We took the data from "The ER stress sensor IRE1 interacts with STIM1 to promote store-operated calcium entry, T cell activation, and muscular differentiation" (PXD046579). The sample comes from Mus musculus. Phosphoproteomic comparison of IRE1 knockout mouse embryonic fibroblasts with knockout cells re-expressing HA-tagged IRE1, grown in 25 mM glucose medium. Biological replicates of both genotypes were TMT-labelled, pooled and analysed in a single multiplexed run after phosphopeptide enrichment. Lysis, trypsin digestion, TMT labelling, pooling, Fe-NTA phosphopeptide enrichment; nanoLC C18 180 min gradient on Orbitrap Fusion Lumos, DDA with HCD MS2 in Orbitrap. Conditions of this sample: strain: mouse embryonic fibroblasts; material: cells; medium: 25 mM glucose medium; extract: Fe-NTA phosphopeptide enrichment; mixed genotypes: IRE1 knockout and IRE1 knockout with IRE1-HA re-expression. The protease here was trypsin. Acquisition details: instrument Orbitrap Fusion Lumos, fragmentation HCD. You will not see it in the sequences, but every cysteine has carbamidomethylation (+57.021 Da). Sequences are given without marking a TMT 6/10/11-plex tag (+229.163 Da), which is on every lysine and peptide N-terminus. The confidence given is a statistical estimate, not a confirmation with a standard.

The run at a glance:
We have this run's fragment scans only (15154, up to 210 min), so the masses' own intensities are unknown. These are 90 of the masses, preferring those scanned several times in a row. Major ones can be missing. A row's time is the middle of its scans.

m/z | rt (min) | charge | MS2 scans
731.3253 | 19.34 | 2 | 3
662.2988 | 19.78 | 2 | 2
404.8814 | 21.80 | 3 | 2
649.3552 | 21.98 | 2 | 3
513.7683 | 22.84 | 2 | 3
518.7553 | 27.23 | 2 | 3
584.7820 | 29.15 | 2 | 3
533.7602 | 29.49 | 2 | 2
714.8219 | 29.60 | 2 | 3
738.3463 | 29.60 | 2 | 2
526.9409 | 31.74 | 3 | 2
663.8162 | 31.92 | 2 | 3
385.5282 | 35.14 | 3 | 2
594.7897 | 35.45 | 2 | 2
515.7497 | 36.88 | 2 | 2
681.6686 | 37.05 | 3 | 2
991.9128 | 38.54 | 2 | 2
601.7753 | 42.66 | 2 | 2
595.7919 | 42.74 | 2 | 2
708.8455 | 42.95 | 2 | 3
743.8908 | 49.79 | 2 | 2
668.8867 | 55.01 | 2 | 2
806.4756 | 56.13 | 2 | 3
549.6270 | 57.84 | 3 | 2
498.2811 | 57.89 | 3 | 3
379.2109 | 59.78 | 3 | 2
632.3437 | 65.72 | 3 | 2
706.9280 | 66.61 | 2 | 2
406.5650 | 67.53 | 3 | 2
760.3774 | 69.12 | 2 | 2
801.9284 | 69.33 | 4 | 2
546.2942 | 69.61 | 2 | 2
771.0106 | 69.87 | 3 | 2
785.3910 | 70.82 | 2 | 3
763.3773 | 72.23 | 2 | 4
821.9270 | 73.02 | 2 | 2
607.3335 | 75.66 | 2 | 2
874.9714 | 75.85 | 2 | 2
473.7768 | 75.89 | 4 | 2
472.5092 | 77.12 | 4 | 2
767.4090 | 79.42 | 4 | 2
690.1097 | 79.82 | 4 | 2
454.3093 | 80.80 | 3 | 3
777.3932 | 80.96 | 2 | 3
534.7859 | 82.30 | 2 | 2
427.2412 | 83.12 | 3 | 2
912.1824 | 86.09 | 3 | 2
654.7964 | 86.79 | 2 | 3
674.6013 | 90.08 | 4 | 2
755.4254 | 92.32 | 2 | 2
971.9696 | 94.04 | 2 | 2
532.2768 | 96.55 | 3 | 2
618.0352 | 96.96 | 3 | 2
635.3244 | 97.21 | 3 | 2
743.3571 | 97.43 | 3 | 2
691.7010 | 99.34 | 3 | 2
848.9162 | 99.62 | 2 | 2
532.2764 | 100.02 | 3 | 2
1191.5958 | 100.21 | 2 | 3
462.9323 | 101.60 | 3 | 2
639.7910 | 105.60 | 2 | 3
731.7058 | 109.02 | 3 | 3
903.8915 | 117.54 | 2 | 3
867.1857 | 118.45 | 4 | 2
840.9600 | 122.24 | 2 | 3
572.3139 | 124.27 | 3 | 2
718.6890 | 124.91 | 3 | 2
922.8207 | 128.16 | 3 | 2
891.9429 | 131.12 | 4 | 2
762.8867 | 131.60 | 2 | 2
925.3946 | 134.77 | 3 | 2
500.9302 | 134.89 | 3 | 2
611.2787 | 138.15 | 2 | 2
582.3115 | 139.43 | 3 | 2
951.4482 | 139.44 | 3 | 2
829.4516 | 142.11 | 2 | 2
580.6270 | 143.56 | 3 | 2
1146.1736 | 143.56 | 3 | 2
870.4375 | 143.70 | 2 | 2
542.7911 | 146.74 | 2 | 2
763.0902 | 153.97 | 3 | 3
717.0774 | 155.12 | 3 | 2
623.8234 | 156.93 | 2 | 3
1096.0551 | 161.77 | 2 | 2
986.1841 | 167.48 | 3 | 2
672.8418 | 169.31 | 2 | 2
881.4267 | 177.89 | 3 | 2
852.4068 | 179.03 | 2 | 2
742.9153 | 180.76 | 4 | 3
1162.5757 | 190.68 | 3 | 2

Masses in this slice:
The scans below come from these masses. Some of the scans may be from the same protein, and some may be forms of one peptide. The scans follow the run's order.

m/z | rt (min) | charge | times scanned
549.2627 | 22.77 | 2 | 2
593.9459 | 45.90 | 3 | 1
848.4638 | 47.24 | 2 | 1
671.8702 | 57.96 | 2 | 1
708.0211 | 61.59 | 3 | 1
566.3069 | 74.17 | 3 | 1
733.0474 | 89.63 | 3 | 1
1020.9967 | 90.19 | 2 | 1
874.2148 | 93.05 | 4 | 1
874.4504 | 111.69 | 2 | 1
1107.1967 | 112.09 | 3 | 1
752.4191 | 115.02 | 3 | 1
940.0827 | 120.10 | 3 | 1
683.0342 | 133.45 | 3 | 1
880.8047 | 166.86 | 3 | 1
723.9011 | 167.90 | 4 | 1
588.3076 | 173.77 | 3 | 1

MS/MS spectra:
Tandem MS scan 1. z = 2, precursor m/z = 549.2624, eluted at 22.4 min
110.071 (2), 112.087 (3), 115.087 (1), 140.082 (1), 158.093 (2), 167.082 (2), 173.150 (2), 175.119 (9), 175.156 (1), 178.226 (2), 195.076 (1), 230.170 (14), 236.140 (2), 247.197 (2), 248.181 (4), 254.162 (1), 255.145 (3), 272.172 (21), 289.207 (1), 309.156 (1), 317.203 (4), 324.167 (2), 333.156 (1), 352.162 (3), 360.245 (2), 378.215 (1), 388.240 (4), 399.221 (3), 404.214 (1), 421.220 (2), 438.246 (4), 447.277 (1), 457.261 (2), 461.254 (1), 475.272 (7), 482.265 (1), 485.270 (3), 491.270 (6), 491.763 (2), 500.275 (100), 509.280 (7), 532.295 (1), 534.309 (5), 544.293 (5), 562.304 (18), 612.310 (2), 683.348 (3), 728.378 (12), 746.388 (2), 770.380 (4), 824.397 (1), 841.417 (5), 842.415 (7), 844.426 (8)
ID: SASSPS(ph)PR, 99%
Annotated peaks: 175.119 y1, 272.172 y2, 317.203 b1, 388.240 b2, 475.272 b3, 562.304 b4, 158.093 y1-NH3, 254.162 y2-H2O, 255.145 y2-NH3, 438.246 y4-H3PO4, 612.310 y6-H3PO4, 683.348 y7-H3PO4, 457.261 b3-H2O, 544.293 b4-H2O, 728.378 b6-H3PO4, 289.207 a1, 360.245 a2, 447.277 a3, 534.309 a4, 500.275 p-H3PO4++, 112.087 immonium R-NH3, 230.170 cleaved tag

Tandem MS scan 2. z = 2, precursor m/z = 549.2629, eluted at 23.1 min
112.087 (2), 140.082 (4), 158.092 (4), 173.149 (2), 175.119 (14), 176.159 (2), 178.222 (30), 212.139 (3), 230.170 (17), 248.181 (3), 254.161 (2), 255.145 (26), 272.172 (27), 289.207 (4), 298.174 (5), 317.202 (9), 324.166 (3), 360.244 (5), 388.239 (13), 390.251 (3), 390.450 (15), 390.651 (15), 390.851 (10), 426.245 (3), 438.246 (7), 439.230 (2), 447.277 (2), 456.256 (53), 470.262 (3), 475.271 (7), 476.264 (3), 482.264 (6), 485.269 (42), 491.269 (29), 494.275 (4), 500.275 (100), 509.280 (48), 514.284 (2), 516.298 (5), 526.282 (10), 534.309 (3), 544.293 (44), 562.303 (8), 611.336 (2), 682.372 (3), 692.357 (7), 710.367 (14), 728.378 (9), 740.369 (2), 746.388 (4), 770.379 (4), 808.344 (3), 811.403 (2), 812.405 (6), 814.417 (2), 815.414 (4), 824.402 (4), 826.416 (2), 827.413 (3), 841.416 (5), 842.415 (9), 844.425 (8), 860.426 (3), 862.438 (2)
The same precursor as scan 1. A modification may sit on another residue here, which would move the fragments between the two sites. Recurring here: scan 1's b1, b2, b3, y1 and y2.
ID: SASS(ph)PSPR, 98%
Annotated peaks: 175.119 y1, 272.172 y2, 456.256 y4, 317.202 b1, 388.239 b2, 475.271 b3, 158.092 y1-NH3, 254.161 y2-H2O, 255.145 y2-NH3, 438.246 y4-H2O, 439.230 y4-NH3, 544.293 b4-H3PO4, 728.378 b6-H3PO4, 808.344 b6-H2O, 289.207 a1, 360.244 a2, 447.277 a3, 500.275 p-H3PO4++, 112.087 immonium R-NH3, 230.170 cleaved tag

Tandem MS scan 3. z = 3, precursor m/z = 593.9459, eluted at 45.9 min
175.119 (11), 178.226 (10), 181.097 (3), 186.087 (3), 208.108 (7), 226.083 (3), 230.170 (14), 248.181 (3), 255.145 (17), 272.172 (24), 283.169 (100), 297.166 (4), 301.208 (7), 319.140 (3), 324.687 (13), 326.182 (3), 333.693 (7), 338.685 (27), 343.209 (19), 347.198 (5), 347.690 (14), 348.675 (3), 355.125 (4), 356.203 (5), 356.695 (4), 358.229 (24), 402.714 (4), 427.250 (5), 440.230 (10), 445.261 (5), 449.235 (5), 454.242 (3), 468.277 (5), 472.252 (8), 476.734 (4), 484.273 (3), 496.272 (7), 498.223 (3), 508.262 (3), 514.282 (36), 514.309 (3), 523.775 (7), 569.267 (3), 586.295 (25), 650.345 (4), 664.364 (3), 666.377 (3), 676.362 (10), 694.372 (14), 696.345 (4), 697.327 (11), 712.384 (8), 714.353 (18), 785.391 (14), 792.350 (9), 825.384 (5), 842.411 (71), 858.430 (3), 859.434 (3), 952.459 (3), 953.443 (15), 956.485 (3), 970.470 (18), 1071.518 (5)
ID: AGSS(ph)PTQGAQNEAPR, 95%
Annotated peaks: 175.119 y1, 272.172 y2, 343.209 y3, 472.252 y4, 586.295 y5, 714.353 y6, 785.391 y7, 842.411 y8, 970.470 y9, 1071.518 y10, 301.208 b1, 358.229 b2, 445.261 b3, 255.145 y2-NH3, 326.182 y3-NH3, 454.242 y4-H2O, 569.267 y5-NH3, 696.345 y6-H2O, 697.327 y6-NH3, 348.675 y6-H2O++, 825.384 y8-NH3, 952.459 y9-H2O, 953.443 y9-NH3, 476.734 y9-H2O++, 427.250 b3-H2O, 514.282 b4-H3PO4, 712.384 b6-H3PO4, 792.350 b6-H2O, 186.087 internal QG, 230.170 cleaved tag

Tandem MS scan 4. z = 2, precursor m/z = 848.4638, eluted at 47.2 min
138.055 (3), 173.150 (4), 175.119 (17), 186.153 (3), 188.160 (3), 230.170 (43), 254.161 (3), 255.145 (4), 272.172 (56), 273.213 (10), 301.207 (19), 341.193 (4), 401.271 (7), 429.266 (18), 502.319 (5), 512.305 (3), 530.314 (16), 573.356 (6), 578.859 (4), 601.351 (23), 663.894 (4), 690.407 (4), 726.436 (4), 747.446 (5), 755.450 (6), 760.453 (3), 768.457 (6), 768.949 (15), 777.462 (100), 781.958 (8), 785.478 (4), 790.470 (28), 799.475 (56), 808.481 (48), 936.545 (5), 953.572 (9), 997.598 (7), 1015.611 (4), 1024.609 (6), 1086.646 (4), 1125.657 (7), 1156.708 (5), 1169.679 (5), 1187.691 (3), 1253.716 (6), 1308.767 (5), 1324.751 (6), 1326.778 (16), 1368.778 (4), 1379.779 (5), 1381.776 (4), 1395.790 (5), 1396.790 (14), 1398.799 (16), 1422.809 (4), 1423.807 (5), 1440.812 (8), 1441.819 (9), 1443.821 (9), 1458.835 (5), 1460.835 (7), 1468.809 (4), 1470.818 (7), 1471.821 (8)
ID: AQTAPTKTS(ph)PR, 98%
Annotated peaks: 175.119 y1, 272.172 y2, 301.207 b1, 429.266 b2, 530.314 b3, 601.351 b4, 1156.708 b7, 578.859 b7++, 254.161 y2-H2O, 255.145 y2-NH3, 341.193 y3-H3PO4, 997.598 y7-H3PO4, 1169.679 y9-H3PO4, 512.305 b3-H2O, 1326.778 b9-H3PO4, 663.894 b9-H3PO4++, 273.213 a1, 401.271 a2, 502.319 a3, 573.356 a4, 799.475 p-H3PO4++, 230.170 cleaved tag

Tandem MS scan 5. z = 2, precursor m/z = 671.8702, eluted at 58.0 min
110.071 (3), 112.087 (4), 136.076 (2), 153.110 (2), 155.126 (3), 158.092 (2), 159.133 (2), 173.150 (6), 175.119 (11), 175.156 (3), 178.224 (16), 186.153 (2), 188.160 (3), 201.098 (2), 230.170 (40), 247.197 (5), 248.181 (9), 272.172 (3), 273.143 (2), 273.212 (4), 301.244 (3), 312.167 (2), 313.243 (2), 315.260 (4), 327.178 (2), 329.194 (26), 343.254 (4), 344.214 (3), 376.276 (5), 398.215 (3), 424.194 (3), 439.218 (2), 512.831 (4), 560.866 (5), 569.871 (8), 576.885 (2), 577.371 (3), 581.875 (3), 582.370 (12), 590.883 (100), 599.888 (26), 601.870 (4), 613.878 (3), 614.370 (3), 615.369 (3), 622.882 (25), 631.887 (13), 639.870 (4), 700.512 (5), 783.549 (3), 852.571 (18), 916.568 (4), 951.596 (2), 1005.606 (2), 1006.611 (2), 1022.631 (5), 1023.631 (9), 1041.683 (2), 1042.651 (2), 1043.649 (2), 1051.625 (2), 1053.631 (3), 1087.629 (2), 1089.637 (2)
ID: LKM(ox)S(ph)PGR, 99%
Annotated peaks: 175.119 y1, 329.194 y3, 343.254 b1, 700.512 b2, 158.092 y1-NH3, 312.167 y3-NH3, 398.215 y4-H3PO4, 783.549 b3-CH4SO, 916.568 b4-H3PO4, 315.260 a1, 622.882 p-H3PO4++, 639.870 p-CH4SO++, 112.087 immonium R-NH3, 230.170 cleaved tag

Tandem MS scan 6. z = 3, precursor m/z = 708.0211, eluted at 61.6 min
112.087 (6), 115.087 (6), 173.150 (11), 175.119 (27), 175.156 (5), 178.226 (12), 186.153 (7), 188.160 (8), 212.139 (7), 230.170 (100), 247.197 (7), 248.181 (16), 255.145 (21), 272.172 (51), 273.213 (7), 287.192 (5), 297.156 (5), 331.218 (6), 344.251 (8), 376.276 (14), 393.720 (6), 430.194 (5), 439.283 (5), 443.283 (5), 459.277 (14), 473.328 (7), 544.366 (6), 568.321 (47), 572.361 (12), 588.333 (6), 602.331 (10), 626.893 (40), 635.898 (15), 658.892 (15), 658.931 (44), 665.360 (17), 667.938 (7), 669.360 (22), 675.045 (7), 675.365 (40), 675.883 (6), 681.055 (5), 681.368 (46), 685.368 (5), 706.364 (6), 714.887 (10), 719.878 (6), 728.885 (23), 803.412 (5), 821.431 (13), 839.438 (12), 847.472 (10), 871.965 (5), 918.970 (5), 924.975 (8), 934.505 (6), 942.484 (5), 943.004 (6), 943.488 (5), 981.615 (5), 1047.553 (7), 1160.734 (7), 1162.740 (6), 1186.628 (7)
ID: TQLSTSAERPSS(ph)PAQPR, 65% or TQLSTSAERPS(ph)SPAQPR, 35%
The fragments leave the site open.
Annotated peaks for the leading candidate: 175.119 y1, 272.172 y2, 568.321 y5, 331.218 b1, 459.277 b2, 572.361 b3, 847.472 b6, 1047.553 b8, 602.331 b9++, 255.145 y2-NH3, 821.431 y8-H3PO4, 1186.628 b9-NH3, 685.368 b11-H2O++, 728.885 b12-H3PO4++, 544.366 a3, 675.365 p-H3PO4+++, 297.156 internal PAQ, 112.087 immonium R-NH3, 230.170 cleaved tag

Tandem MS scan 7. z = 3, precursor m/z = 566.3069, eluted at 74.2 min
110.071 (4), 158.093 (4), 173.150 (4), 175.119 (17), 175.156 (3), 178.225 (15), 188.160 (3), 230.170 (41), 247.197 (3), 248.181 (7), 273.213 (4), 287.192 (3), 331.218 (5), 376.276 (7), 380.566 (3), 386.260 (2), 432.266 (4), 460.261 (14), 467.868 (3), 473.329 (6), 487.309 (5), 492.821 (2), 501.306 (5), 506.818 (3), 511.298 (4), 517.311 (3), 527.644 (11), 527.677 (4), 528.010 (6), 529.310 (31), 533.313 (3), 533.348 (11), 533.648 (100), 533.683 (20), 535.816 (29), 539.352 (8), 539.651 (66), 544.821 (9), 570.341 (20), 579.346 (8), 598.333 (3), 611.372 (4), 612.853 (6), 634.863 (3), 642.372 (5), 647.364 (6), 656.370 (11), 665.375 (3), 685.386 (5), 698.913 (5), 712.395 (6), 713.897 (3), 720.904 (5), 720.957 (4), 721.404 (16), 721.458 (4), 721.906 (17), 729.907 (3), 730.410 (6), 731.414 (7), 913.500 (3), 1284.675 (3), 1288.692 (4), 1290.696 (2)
ID: TEPSKS(ph)PGSLR, 98%
Annotated peaks: 175.119 y1, 529.310 y5, 331.218 b1, 460.261 b2, 501.306 b5++, 158.093 y1-NH3, 511.298 y5-H2O, 598.333 y6-H3PO4, 570.341 y9-H3PO4++, 634.863 y10-H3PO4++, 535.816 b6-H3PO4++, 612.853 b8-H3PO4++, 656.370 b9-H3PO4++, 432.266 a2, 533.648 p-H3PO4+++, 230.170 cleaved tag

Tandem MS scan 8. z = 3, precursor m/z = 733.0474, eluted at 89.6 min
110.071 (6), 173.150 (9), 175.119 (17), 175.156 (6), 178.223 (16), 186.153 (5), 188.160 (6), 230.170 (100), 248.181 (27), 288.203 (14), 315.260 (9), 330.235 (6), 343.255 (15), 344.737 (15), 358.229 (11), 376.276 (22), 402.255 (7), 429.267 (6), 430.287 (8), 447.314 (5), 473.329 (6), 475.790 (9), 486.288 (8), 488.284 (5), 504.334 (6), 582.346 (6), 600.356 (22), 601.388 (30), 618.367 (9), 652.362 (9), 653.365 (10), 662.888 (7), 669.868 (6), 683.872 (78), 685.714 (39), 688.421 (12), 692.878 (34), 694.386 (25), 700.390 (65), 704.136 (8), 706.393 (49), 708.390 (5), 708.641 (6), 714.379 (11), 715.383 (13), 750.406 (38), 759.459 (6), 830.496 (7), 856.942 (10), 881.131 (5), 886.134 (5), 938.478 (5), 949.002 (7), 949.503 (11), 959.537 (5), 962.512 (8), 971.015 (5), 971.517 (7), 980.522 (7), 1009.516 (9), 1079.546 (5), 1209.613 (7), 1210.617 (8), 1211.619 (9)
ID: LSTS(ph)PATRDEAASPGAK, 80% or LSTSPAT(ph)RDEAASPGAK, 10% or LST(ph)SPATRDEAASPGAK, 5%
The fragments leave the site open.
Annotated peaks for the leading candidate: 376.276 y1, 447.314 y2, 504.334 y3, 601.388 y4, 688.421 y5, 759.459 y6, 830.496 y7, 959.537 y8, 750.406 y13++, 343.255 b1, 430.287 b2, 692.878 y12-H2O++, 600.356 b4-H3PO4, 315.260 a1, 700.390 p-H3PO4+++, 230.170 cleaved tag

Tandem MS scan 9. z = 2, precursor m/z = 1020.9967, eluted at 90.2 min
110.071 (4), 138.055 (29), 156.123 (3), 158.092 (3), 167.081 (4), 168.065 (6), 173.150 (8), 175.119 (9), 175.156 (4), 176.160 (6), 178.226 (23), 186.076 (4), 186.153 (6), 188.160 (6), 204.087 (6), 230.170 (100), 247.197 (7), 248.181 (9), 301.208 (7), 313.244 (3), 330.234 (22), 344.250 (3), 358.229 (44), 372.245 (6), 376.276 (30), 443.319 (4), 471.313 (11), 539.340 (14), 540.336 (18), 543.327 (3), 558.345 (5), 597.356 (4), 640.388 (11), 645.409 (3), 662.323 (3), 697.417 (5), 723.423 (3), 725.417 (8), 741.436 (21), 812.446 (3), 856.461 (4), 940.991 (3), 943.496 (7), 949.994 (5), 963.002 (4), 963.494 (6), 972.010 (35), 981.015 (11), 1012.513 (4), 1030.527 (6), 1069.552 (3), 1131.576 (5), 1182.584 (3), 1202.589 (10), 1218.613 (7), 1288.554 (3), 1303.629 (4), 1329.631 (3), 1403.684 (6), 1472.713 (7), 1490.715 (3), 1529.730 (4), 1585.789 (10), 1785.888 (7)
ID: QLS(ph)GQSTSSDTTYK, 99%
Annotated peaks: 376.276 y1, 539.340 y2, 640.388 y3, 741.436 y4, 856.461 y5, 943.496 y6, 1030.527 y7, 1131.576 y8, 1218.613 y9, 1403.684 y11, 358.229 b1, 471.313 b2, 723.423 y4-H2O, 1012.513 y7-H2O, 1329.631 y10-NH3, 1472.713 y12-H3PO4, 1585.789 y13-H3PO4, 540.336 b3-H3PO4, 597.356 b4-H3PO4, 725.417 b5-H3PO4, 812.446 b6-H3PO4, 1202.589 b10-H3PO4, 1303.629 b11-H3PO4, 330.234 a1, 443.319 a2, 972.010 p-H3PO4++, 230.170 cleaved tag

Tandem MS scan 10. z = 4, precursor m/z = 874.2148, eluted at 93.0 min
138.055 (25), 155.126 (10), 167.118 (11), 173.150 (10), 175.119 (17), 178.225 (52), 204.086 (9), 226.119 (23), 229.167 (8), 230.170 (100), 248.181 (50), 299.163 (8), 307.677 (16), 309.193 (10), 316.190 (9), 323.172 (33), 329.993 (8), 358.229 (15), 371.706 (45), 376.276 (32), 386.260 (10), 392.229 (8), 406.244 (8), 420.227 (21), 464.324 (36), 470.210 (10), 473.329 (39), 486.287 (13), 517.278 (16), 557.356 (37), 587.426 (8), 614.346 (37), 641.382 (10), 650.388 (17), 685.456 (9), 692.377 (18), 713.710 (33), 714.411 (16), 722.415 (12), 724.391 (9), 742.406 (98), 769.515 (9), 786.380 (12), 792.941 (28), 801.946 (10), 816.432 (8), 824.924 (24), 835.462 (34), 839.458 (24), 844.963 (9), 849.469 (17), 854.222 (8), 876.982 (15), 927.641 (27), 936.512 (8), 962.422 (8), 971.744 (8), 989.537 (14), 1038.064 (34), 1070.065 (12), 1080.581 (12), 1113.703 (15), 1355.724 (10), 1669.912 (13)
ID: QQQQPPPPPQPPQM(ox)PEGSADGEPKPK, 99%
Annotated peaks: 376.276 y1, 473.329 y2, 927.641 y4, 464.324 y4++, 1113.703 y6, 557.356 y6++, 650.388 y8++, 722.415 y10++, 1669.912 y12, 835.462 y12++, 1070.065 y16++, 713.710 y16+++, 358.229 b1, 486.287 b2, 614.346 b3, 742.406 b4, 839.458 b5, 936.512 b6, 1355.724 b10, 641.382 y8-H2O++, 1038.064 y16-CH4SO++, 724.391 b4-H2O, 714.411 a4, 226.119 internal QP, 323.172 internal QPP, 420.227 internal QPPP, 470.210 internal PPQM(ox), 517.278 internal PPPPQ, 230.170 cleaved tag

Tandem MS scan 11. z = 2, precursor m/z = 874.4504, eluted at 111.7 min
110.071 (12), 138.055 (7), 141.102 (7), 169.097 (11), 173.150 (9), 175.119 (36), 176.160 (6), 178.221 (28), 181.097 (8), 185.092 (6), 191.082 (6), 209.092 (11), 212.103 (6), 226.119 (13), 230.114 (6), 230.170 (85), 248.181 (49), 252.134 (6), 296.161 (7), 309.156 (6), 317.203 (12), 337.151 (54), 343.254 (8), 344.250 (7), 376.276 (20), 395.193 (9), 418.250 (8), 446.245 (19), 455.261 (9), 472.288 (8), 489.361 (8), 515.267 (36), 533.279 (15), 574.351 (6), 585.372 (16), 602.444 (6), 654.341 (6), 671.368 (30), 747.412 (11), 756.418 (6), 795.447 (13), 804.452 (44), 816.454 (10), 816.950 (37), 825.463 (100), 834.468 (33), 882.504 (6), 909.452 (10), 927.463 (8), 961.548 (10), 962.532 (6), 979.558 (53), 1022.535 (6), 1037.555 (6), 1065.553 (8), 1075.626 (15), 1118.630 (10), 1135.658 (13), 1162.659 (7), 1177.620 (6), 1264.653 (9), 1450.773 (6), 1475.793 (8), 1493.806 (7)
ID: RS(ph)ESPPAELPSLR, 90%
Annotated peaks: 175.119 y1, 472.288 y4, 585.372 y5, 882.504 y8, 979.558 y9, 455.261 y4-NH3, 961.548 y9-H2O, 962.532 y9-NH3, 1177.620 y11-H2O, 1264.653 y12-H3PO4, 671.368 b4-H3PO4, 1065.553 b8-H3PO4, 533.279 b8-H3PO4++, 1475.793 b12-H3PO4, 825.463 p-H3PO4++, 395.193 internal PPAE, 230.170 cleaved tag

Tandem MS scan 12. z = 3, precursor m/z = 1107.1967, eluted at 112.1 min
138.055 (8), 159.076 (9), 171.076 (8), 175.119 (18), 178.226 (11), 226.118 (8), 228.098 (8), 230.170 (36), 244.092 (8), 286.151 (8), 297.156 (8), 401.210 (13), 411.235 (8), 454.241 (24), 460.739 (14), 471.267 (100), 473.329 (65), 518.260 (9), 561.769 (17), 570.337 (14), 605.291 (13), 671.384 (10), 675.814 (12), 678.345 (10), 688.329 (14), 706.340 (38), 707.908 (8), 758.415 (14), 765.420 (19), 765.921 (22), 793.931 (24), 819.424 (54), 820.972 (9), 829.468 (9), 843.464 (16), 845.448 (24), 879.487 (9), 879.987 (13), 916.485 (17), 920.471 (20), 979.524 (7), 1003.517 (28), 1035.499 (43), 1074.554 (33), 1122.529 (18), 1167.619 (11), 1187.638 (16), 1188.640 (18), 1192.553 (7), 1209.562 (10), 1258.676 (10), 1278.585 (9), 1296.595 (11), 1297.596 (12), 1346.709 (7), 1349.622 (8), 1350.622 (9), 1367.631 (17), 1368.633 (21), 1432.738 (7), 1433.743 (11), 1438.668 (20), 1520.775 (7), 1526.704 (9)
ID: AGCSTITDSSSAASTSSSSSAIASASSTVPAGAR, 99%
Annotated peaks: 175.119 y1, 471.267 y5, 570.337 y6, 671.384 y7, 758.415 y8, 845.448 y9, 916.485 y10, 1003.517 y11, 1074.554 y12, 1187.638 y13, 1258.676 y14, 1432.738 y16, 518.260 b3, 605.291 b4, 706.340 b5, 819.424 b6, 920.471 b7, 1035.499 b8, 1122.529 b9, 1209.562 b10, 1296.595 b11, 1367.631 b12, 1438.668 b13, 286.151 y3-NH3, 454.241 y5-NH3, 688.329 b5-H2O, 1278.585 b11-H2O, 1349.622 b12-H2O, 678.345 a5, 159.076 internal SA, 226.118 internal PAG, 297.156 internal PAGA, 230.170 cleaved tag, 1188.640 y13 M+1, 1297.596 b11 M+1, 1350.622 b12-H2O M+1, 1368.633 b12 M+1, 1433.743 y16 M+1

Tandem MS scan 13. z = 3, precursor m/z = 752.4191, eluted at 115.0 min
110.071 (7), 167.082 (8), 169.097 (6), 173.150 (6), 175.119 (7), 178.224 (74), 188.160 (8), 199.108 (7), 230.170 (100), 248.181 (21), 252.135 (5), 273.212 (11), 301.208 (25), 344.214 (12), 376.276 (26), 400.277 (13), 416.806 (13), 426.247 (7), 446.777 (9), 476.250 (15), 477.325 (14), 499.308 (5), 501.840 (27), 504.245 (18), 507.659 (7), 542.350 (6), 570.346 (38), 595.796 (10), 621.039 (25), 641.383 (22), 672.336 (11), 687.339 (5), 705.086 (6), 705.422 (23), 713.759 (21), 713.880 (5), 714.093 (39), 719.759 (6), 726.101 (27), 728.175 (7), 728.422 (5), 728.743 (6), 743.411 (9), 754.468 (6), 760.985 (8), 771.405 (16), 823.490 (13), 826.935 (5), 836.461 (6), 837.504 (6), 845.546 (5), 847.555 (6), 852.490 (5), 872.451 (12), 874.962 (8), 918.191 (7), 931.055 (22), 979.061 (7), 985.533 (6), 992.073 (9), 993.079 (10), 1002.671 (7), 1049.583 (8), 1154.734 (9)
ID: NCPAVTLTS(ph)PAKTK, 85% or NCPAVTLT(ph)SPAKTK, 10%
The fragments leave the site open.
Annotated peaks for the leading candidate: 376.276 y1, 477.325 y2, 1002.671 y5, 501.840 y5++, 344.214 b1, 504.245 b2, 672.336 b4, 771.405 b5, 872.451 b6, 985.533 b7, 476.250 a2, 743.411 a5, 719.759 p-H3PO4+++, 230.170 cleaved tag

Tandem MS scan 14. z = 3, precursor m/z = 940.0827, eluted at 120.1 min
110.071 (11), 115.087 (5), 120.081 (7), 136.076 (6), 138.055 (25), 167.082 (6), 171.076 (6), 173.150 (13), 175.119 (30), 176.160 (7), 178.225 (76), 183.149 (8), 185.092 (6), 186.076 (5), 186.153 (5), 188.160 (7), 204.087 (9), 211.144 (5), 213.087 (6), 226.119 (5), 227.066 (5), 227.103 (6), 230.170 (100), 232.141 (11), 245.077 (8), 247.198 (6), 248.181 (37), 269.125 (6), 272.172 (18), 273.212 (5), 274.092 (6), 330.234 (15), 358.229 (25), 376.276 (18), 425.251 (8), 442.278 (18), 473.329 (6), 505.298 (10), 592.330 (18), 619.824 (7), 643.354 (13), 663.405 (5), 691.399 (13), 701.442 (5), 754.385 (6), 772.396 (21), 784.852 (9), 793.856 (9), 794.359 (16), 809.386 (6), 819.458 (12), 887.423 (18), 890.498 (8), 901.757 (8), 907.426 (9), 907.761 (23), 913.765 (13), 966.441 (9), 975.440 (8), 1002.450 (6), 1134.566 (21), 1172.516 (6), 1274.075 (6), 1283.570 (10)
ID: QFSVQAEDERES(ph)TDDESNPLGR, 80% or QFSVQAEDEREST(ph)DDESNPLGR, 20%
The fragments leave the site open.
Annotated peaks for the leading candidate: 175.119 y1, 232.141 y2, 442.278 y4, 643.354 y6, 772.396 y7, 887.423 y8, 1002.450 y9, 358.229 b1, 505.298 b2, 592.330 b3, 691.399 b4, 819.458 b5, 890.498 b6, 1134.566 b8, 425.251 y4-NH3, 754.385 y7-H2O, 1172.516 y11-H3PO4, 793.856 y14-H3PO4++, 809.386 b12-H3PO4++, 330.234 a1, 663.405 a4, 907.426 p-H3PO4+++, 120.081 immonium F, 230.170 cleaved tag, 794.359 y14-H3PO4++ M+1, 907.761 p-H3PO4+++ M+1

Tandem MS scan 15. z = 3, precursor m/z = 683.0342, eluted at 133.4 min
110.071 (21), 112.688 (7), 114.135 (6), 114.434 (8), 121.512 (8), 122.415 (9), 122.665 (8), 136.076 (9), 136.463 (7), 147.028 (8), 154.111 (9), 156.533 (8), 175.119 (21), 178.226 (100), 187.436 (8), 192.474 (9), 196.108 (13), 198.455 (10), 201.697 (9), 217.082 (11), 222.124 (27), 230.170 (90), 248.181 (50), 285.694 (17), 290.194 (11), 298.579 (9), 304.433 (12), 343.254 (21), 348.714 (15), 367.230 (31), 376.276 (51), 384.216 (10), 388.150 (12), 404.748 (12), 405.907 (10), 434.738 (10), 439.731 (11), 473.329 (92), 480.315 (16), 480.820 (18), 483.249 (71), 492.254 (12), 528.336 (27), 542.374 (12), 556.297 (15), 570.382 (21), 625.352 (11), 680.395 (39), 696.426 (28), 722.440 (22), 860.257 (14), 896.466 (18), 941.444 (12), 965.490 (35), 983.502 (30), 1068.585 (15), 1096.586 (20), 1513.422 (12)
ID: HLAESESLLTS(ph)PPK, 85% or HLAESESLLT(ph)SPPK, 15%
The fragments leave the site open.
Annotated peaks for the leading candidate: 376.276 y1, 473.329 y2, 570.382 y3, 285.694 y3++, 367.230 b1, 480.315 b2, 680.395 b4, 384.216 b5++, 896.466 b6, 983.502 b7, 492.254 b7++, 1096.586 b8, 439.731 b6-H2O++, 965.490 b7-H2O, 483.249 b7-H2O++, 1068.585 a8, 217.082 internal ES, 110.071 immonium H, 230.170 cleaved tag

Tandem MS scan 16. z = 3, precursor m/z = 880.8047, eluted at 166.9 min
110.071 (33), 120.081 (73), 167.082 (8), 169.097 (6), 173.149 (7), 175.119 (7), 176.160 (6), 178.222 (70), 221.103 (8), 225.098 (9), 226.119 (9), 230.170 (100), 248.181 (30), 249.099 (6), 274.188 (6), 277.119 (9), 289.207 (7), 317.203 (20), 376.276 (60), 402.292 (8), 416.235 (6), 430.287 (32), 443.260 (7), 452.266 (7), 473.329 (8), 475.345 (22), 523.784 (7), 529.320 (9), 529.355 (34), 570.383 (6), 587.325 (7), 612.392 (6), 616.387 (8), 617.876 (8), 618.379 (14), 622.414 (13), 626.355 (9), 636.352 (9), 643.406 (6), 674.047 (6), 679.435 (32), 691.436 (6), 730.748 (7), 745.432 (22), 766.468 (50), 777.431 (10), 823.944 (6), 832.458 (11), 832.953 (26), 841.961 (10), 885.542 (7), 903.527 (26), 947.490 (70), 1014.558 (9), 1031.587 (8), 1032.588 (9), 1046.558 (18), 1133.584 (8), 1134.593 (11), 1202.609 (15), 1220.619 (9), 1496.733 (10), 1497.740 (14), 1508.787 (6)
ID: SIVSESDVSSFEIQHSGFVK, 99%
Annotated peaks: 376.276 y1, 475.345 y2, 622.414 y3, 679.435 y4, 766.468 y5, 903.527 y6, 452.266 y6++, 1031.587 y7, 317.203 b1, 430.287 b2, 529.355 b3, 616.387 b4, 745.432 b5, 832.458 b6, 947.490 b7, 1046.558 b8, 1133.584 b9, 1220.619 b10, 1496.733 b12, 443.260 y6-H2O++, 1014.558 y7-NH3, 1202.609 b10-H2O, 289.207 a1, 402.292 a2, 225.098 internal HS, 277.119 internal FE, 110.071 immonium H, 120.081 immonium F, 230.170 cleaved tag, 1032.588 y7 M+1, 1134.593 b9 M+1, 1497.740 b12 M+1

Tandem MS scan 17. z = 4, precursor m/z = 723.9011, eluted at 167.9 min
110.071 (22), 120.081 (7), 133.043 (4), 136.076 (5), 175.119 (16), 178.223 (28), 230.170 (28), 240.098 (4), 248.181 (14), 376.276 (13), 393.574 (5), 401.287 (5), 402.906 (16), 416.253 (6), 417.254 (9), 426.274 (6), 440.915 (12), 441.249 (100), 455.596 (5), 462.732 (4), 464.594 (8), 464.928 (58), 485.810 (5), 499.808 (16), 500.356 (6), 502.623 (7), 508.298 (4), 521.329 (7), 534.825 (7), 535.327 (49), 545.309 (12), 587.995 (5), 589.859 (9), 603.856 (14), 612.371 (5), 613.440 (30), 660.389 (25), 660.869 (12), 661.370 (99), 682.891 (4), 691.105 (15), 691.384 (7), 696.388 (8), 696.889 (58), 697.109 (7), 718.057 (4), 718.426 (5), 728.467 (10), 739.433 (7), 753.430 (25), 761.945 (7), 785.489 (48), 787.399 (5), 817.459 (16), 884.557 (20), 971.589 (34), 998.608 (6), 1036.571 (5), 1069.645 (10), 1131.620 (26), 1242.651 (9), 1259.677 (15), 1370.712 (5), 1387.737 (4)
ID: KTYFAHDALQQCSVGDIVLLR, 99%
Annotated peaks: 175.119 y1, 401.287 y3, 500.356 y4, 613.440 y5, 728.467 y6, 785.489 y7, 884.557 y8, 971.589 y9, 1131.620 y10, 1259.677 y11, 1387.737 y12, 426.274 b3++, 998.608 b4, 499.808 b4++, 1069.645 b5, 535.327 b5++, 603.856 b6++, 402.906 b6+++, 661.370 b7++, 441.249 b7+++, 696.889 b8++, 464.928 b8+++, 753.430 b9++, 502.623 b9+++, 817.459 b10++, 545.309 b10+++, 587.995 b11+++, 1242.651 y11-NH3, 1370.712 y12-NH3, 110.071 immonium H, 120.081 immonium F, 133.043 immonium C(cam), 136.076 immonium Y, 230.170 cleaved tag

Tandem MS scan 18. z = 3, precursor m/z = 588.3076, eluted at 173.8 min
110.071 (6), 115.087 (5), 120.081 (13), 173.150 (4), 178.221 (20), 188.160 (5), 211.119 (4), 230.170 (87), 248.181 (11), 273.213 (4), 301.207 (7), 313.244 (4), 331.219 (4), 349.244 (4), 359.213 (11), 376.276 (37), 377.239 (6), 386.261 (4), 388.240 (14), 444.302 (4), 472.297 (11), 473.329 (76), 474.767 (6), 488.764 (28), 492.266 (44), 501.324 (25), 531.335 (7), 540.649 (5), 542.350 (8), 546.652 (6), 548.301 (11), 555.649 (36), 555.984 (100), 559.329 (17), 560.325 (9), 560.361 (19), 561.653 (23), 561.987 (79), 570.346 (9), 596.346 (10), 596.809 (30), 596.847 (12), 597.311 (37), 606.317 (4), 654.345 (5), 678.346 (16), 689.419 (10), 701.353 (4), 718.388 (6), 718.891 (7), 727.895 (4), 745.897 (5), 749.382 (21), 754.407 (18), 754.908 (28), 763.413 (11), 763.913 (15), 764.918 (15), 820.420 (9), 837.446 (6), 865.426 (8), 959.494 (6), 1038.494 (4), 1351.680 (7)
ID: FDWAARFS(ph)PK, 99%
Annotated peaks: 376.276 y1, 473.329 y2, 377.239 b1, 492.266 b2, 678.346 b3, 749.382 b4, 820.420 b5, 488.764 b6++, 542.350 y3-H3PO4, 689.419 y4-H3PO4, 959.494 b6-NH3, 596.809 b8-H3PO4++, 349.244 a1, 555.649 p-H3PO4+++, 120.081 immonium F, 230.170 cleaved tag, 597.311 b8-H3PO4++ M+1

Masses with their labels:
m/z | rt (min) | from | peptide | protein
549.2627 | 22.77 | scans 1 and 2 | SASSPS(ph)PR | Trip12
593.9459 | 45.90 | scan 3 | AGSS(ph)PTQGAQNEAPR | Tcf20
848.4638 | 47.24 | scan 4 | AQTAPTKTS(ph)PR | Trip12
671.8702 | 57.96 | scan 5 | LKM(ox)S(ph)PGR | Tcf20
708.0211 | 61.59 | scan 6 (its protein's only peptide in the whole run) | TQLSTSAERPSS(ph)PAQPR (site uncertain) | Mrnip (rests on one peptide)
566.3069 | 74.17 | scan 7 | TEPSKS(ph)PGSLR | Tcf20
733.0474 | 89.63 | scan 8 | LSTS(ph)PATRDEAASPGAK (site uncertain) | Tcf20
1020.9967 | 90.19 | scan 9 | QLS(ph)GQSTSSDTTYK | Tcf20
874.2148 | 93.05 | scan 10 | QQQQPPPPPQPPQM(ox)PEGSADGEPKPK | Tcf20
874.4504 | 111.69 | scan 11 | RS(ph)ESPPAELPSLR | -
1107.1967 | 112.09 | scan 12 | AGCSTITDSSSAASTSSSSSAIASASSTVPAGAR | Trip12
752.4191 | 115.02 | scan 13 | NCPAVTLTS(ph)PAKTK (site uncertain) | Tcf20
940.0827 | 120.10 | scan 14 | QFSVQAEDERES(ph)TDDESNPLGR (site uncertain) | Trip12
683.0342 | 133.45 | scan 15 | HLAESESLLTS(ph)PPK (site uncertain) | Trip12
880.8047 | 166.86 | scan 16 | SIVSESDVSSFEIQHSGFVK | Trip12
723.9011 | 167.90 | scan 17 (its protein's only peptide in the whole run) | KTYFAHDALQQCSVGDIVLLR | Mrps17 (rests on one peptide)
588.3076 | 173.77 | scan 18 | FDWAARFS(ph)PK | Trip12

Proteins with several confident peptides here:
- Scans 1, 2, 4, 12, 14, 15, 16 and 18: 7 peptides of E3 ubiquitin-protein ligase TRIP12 (Trip12, G5E870). These scans cover residues 188-221, 236-243, 260-269, 965-978, 1179-1198, 1398-1419 and 1452-1462 of its 2025 residues.
- Scans 3, 5, 7, 8, 9, 10 and 13: 7 peptides of Transcription factor 20 (Tcf20, Q9EPQ8). These scans cover residues 565-578, 585-616, 725-735, 1044-1050, 1355-1368 and 1581-1606 of its 1987 residues.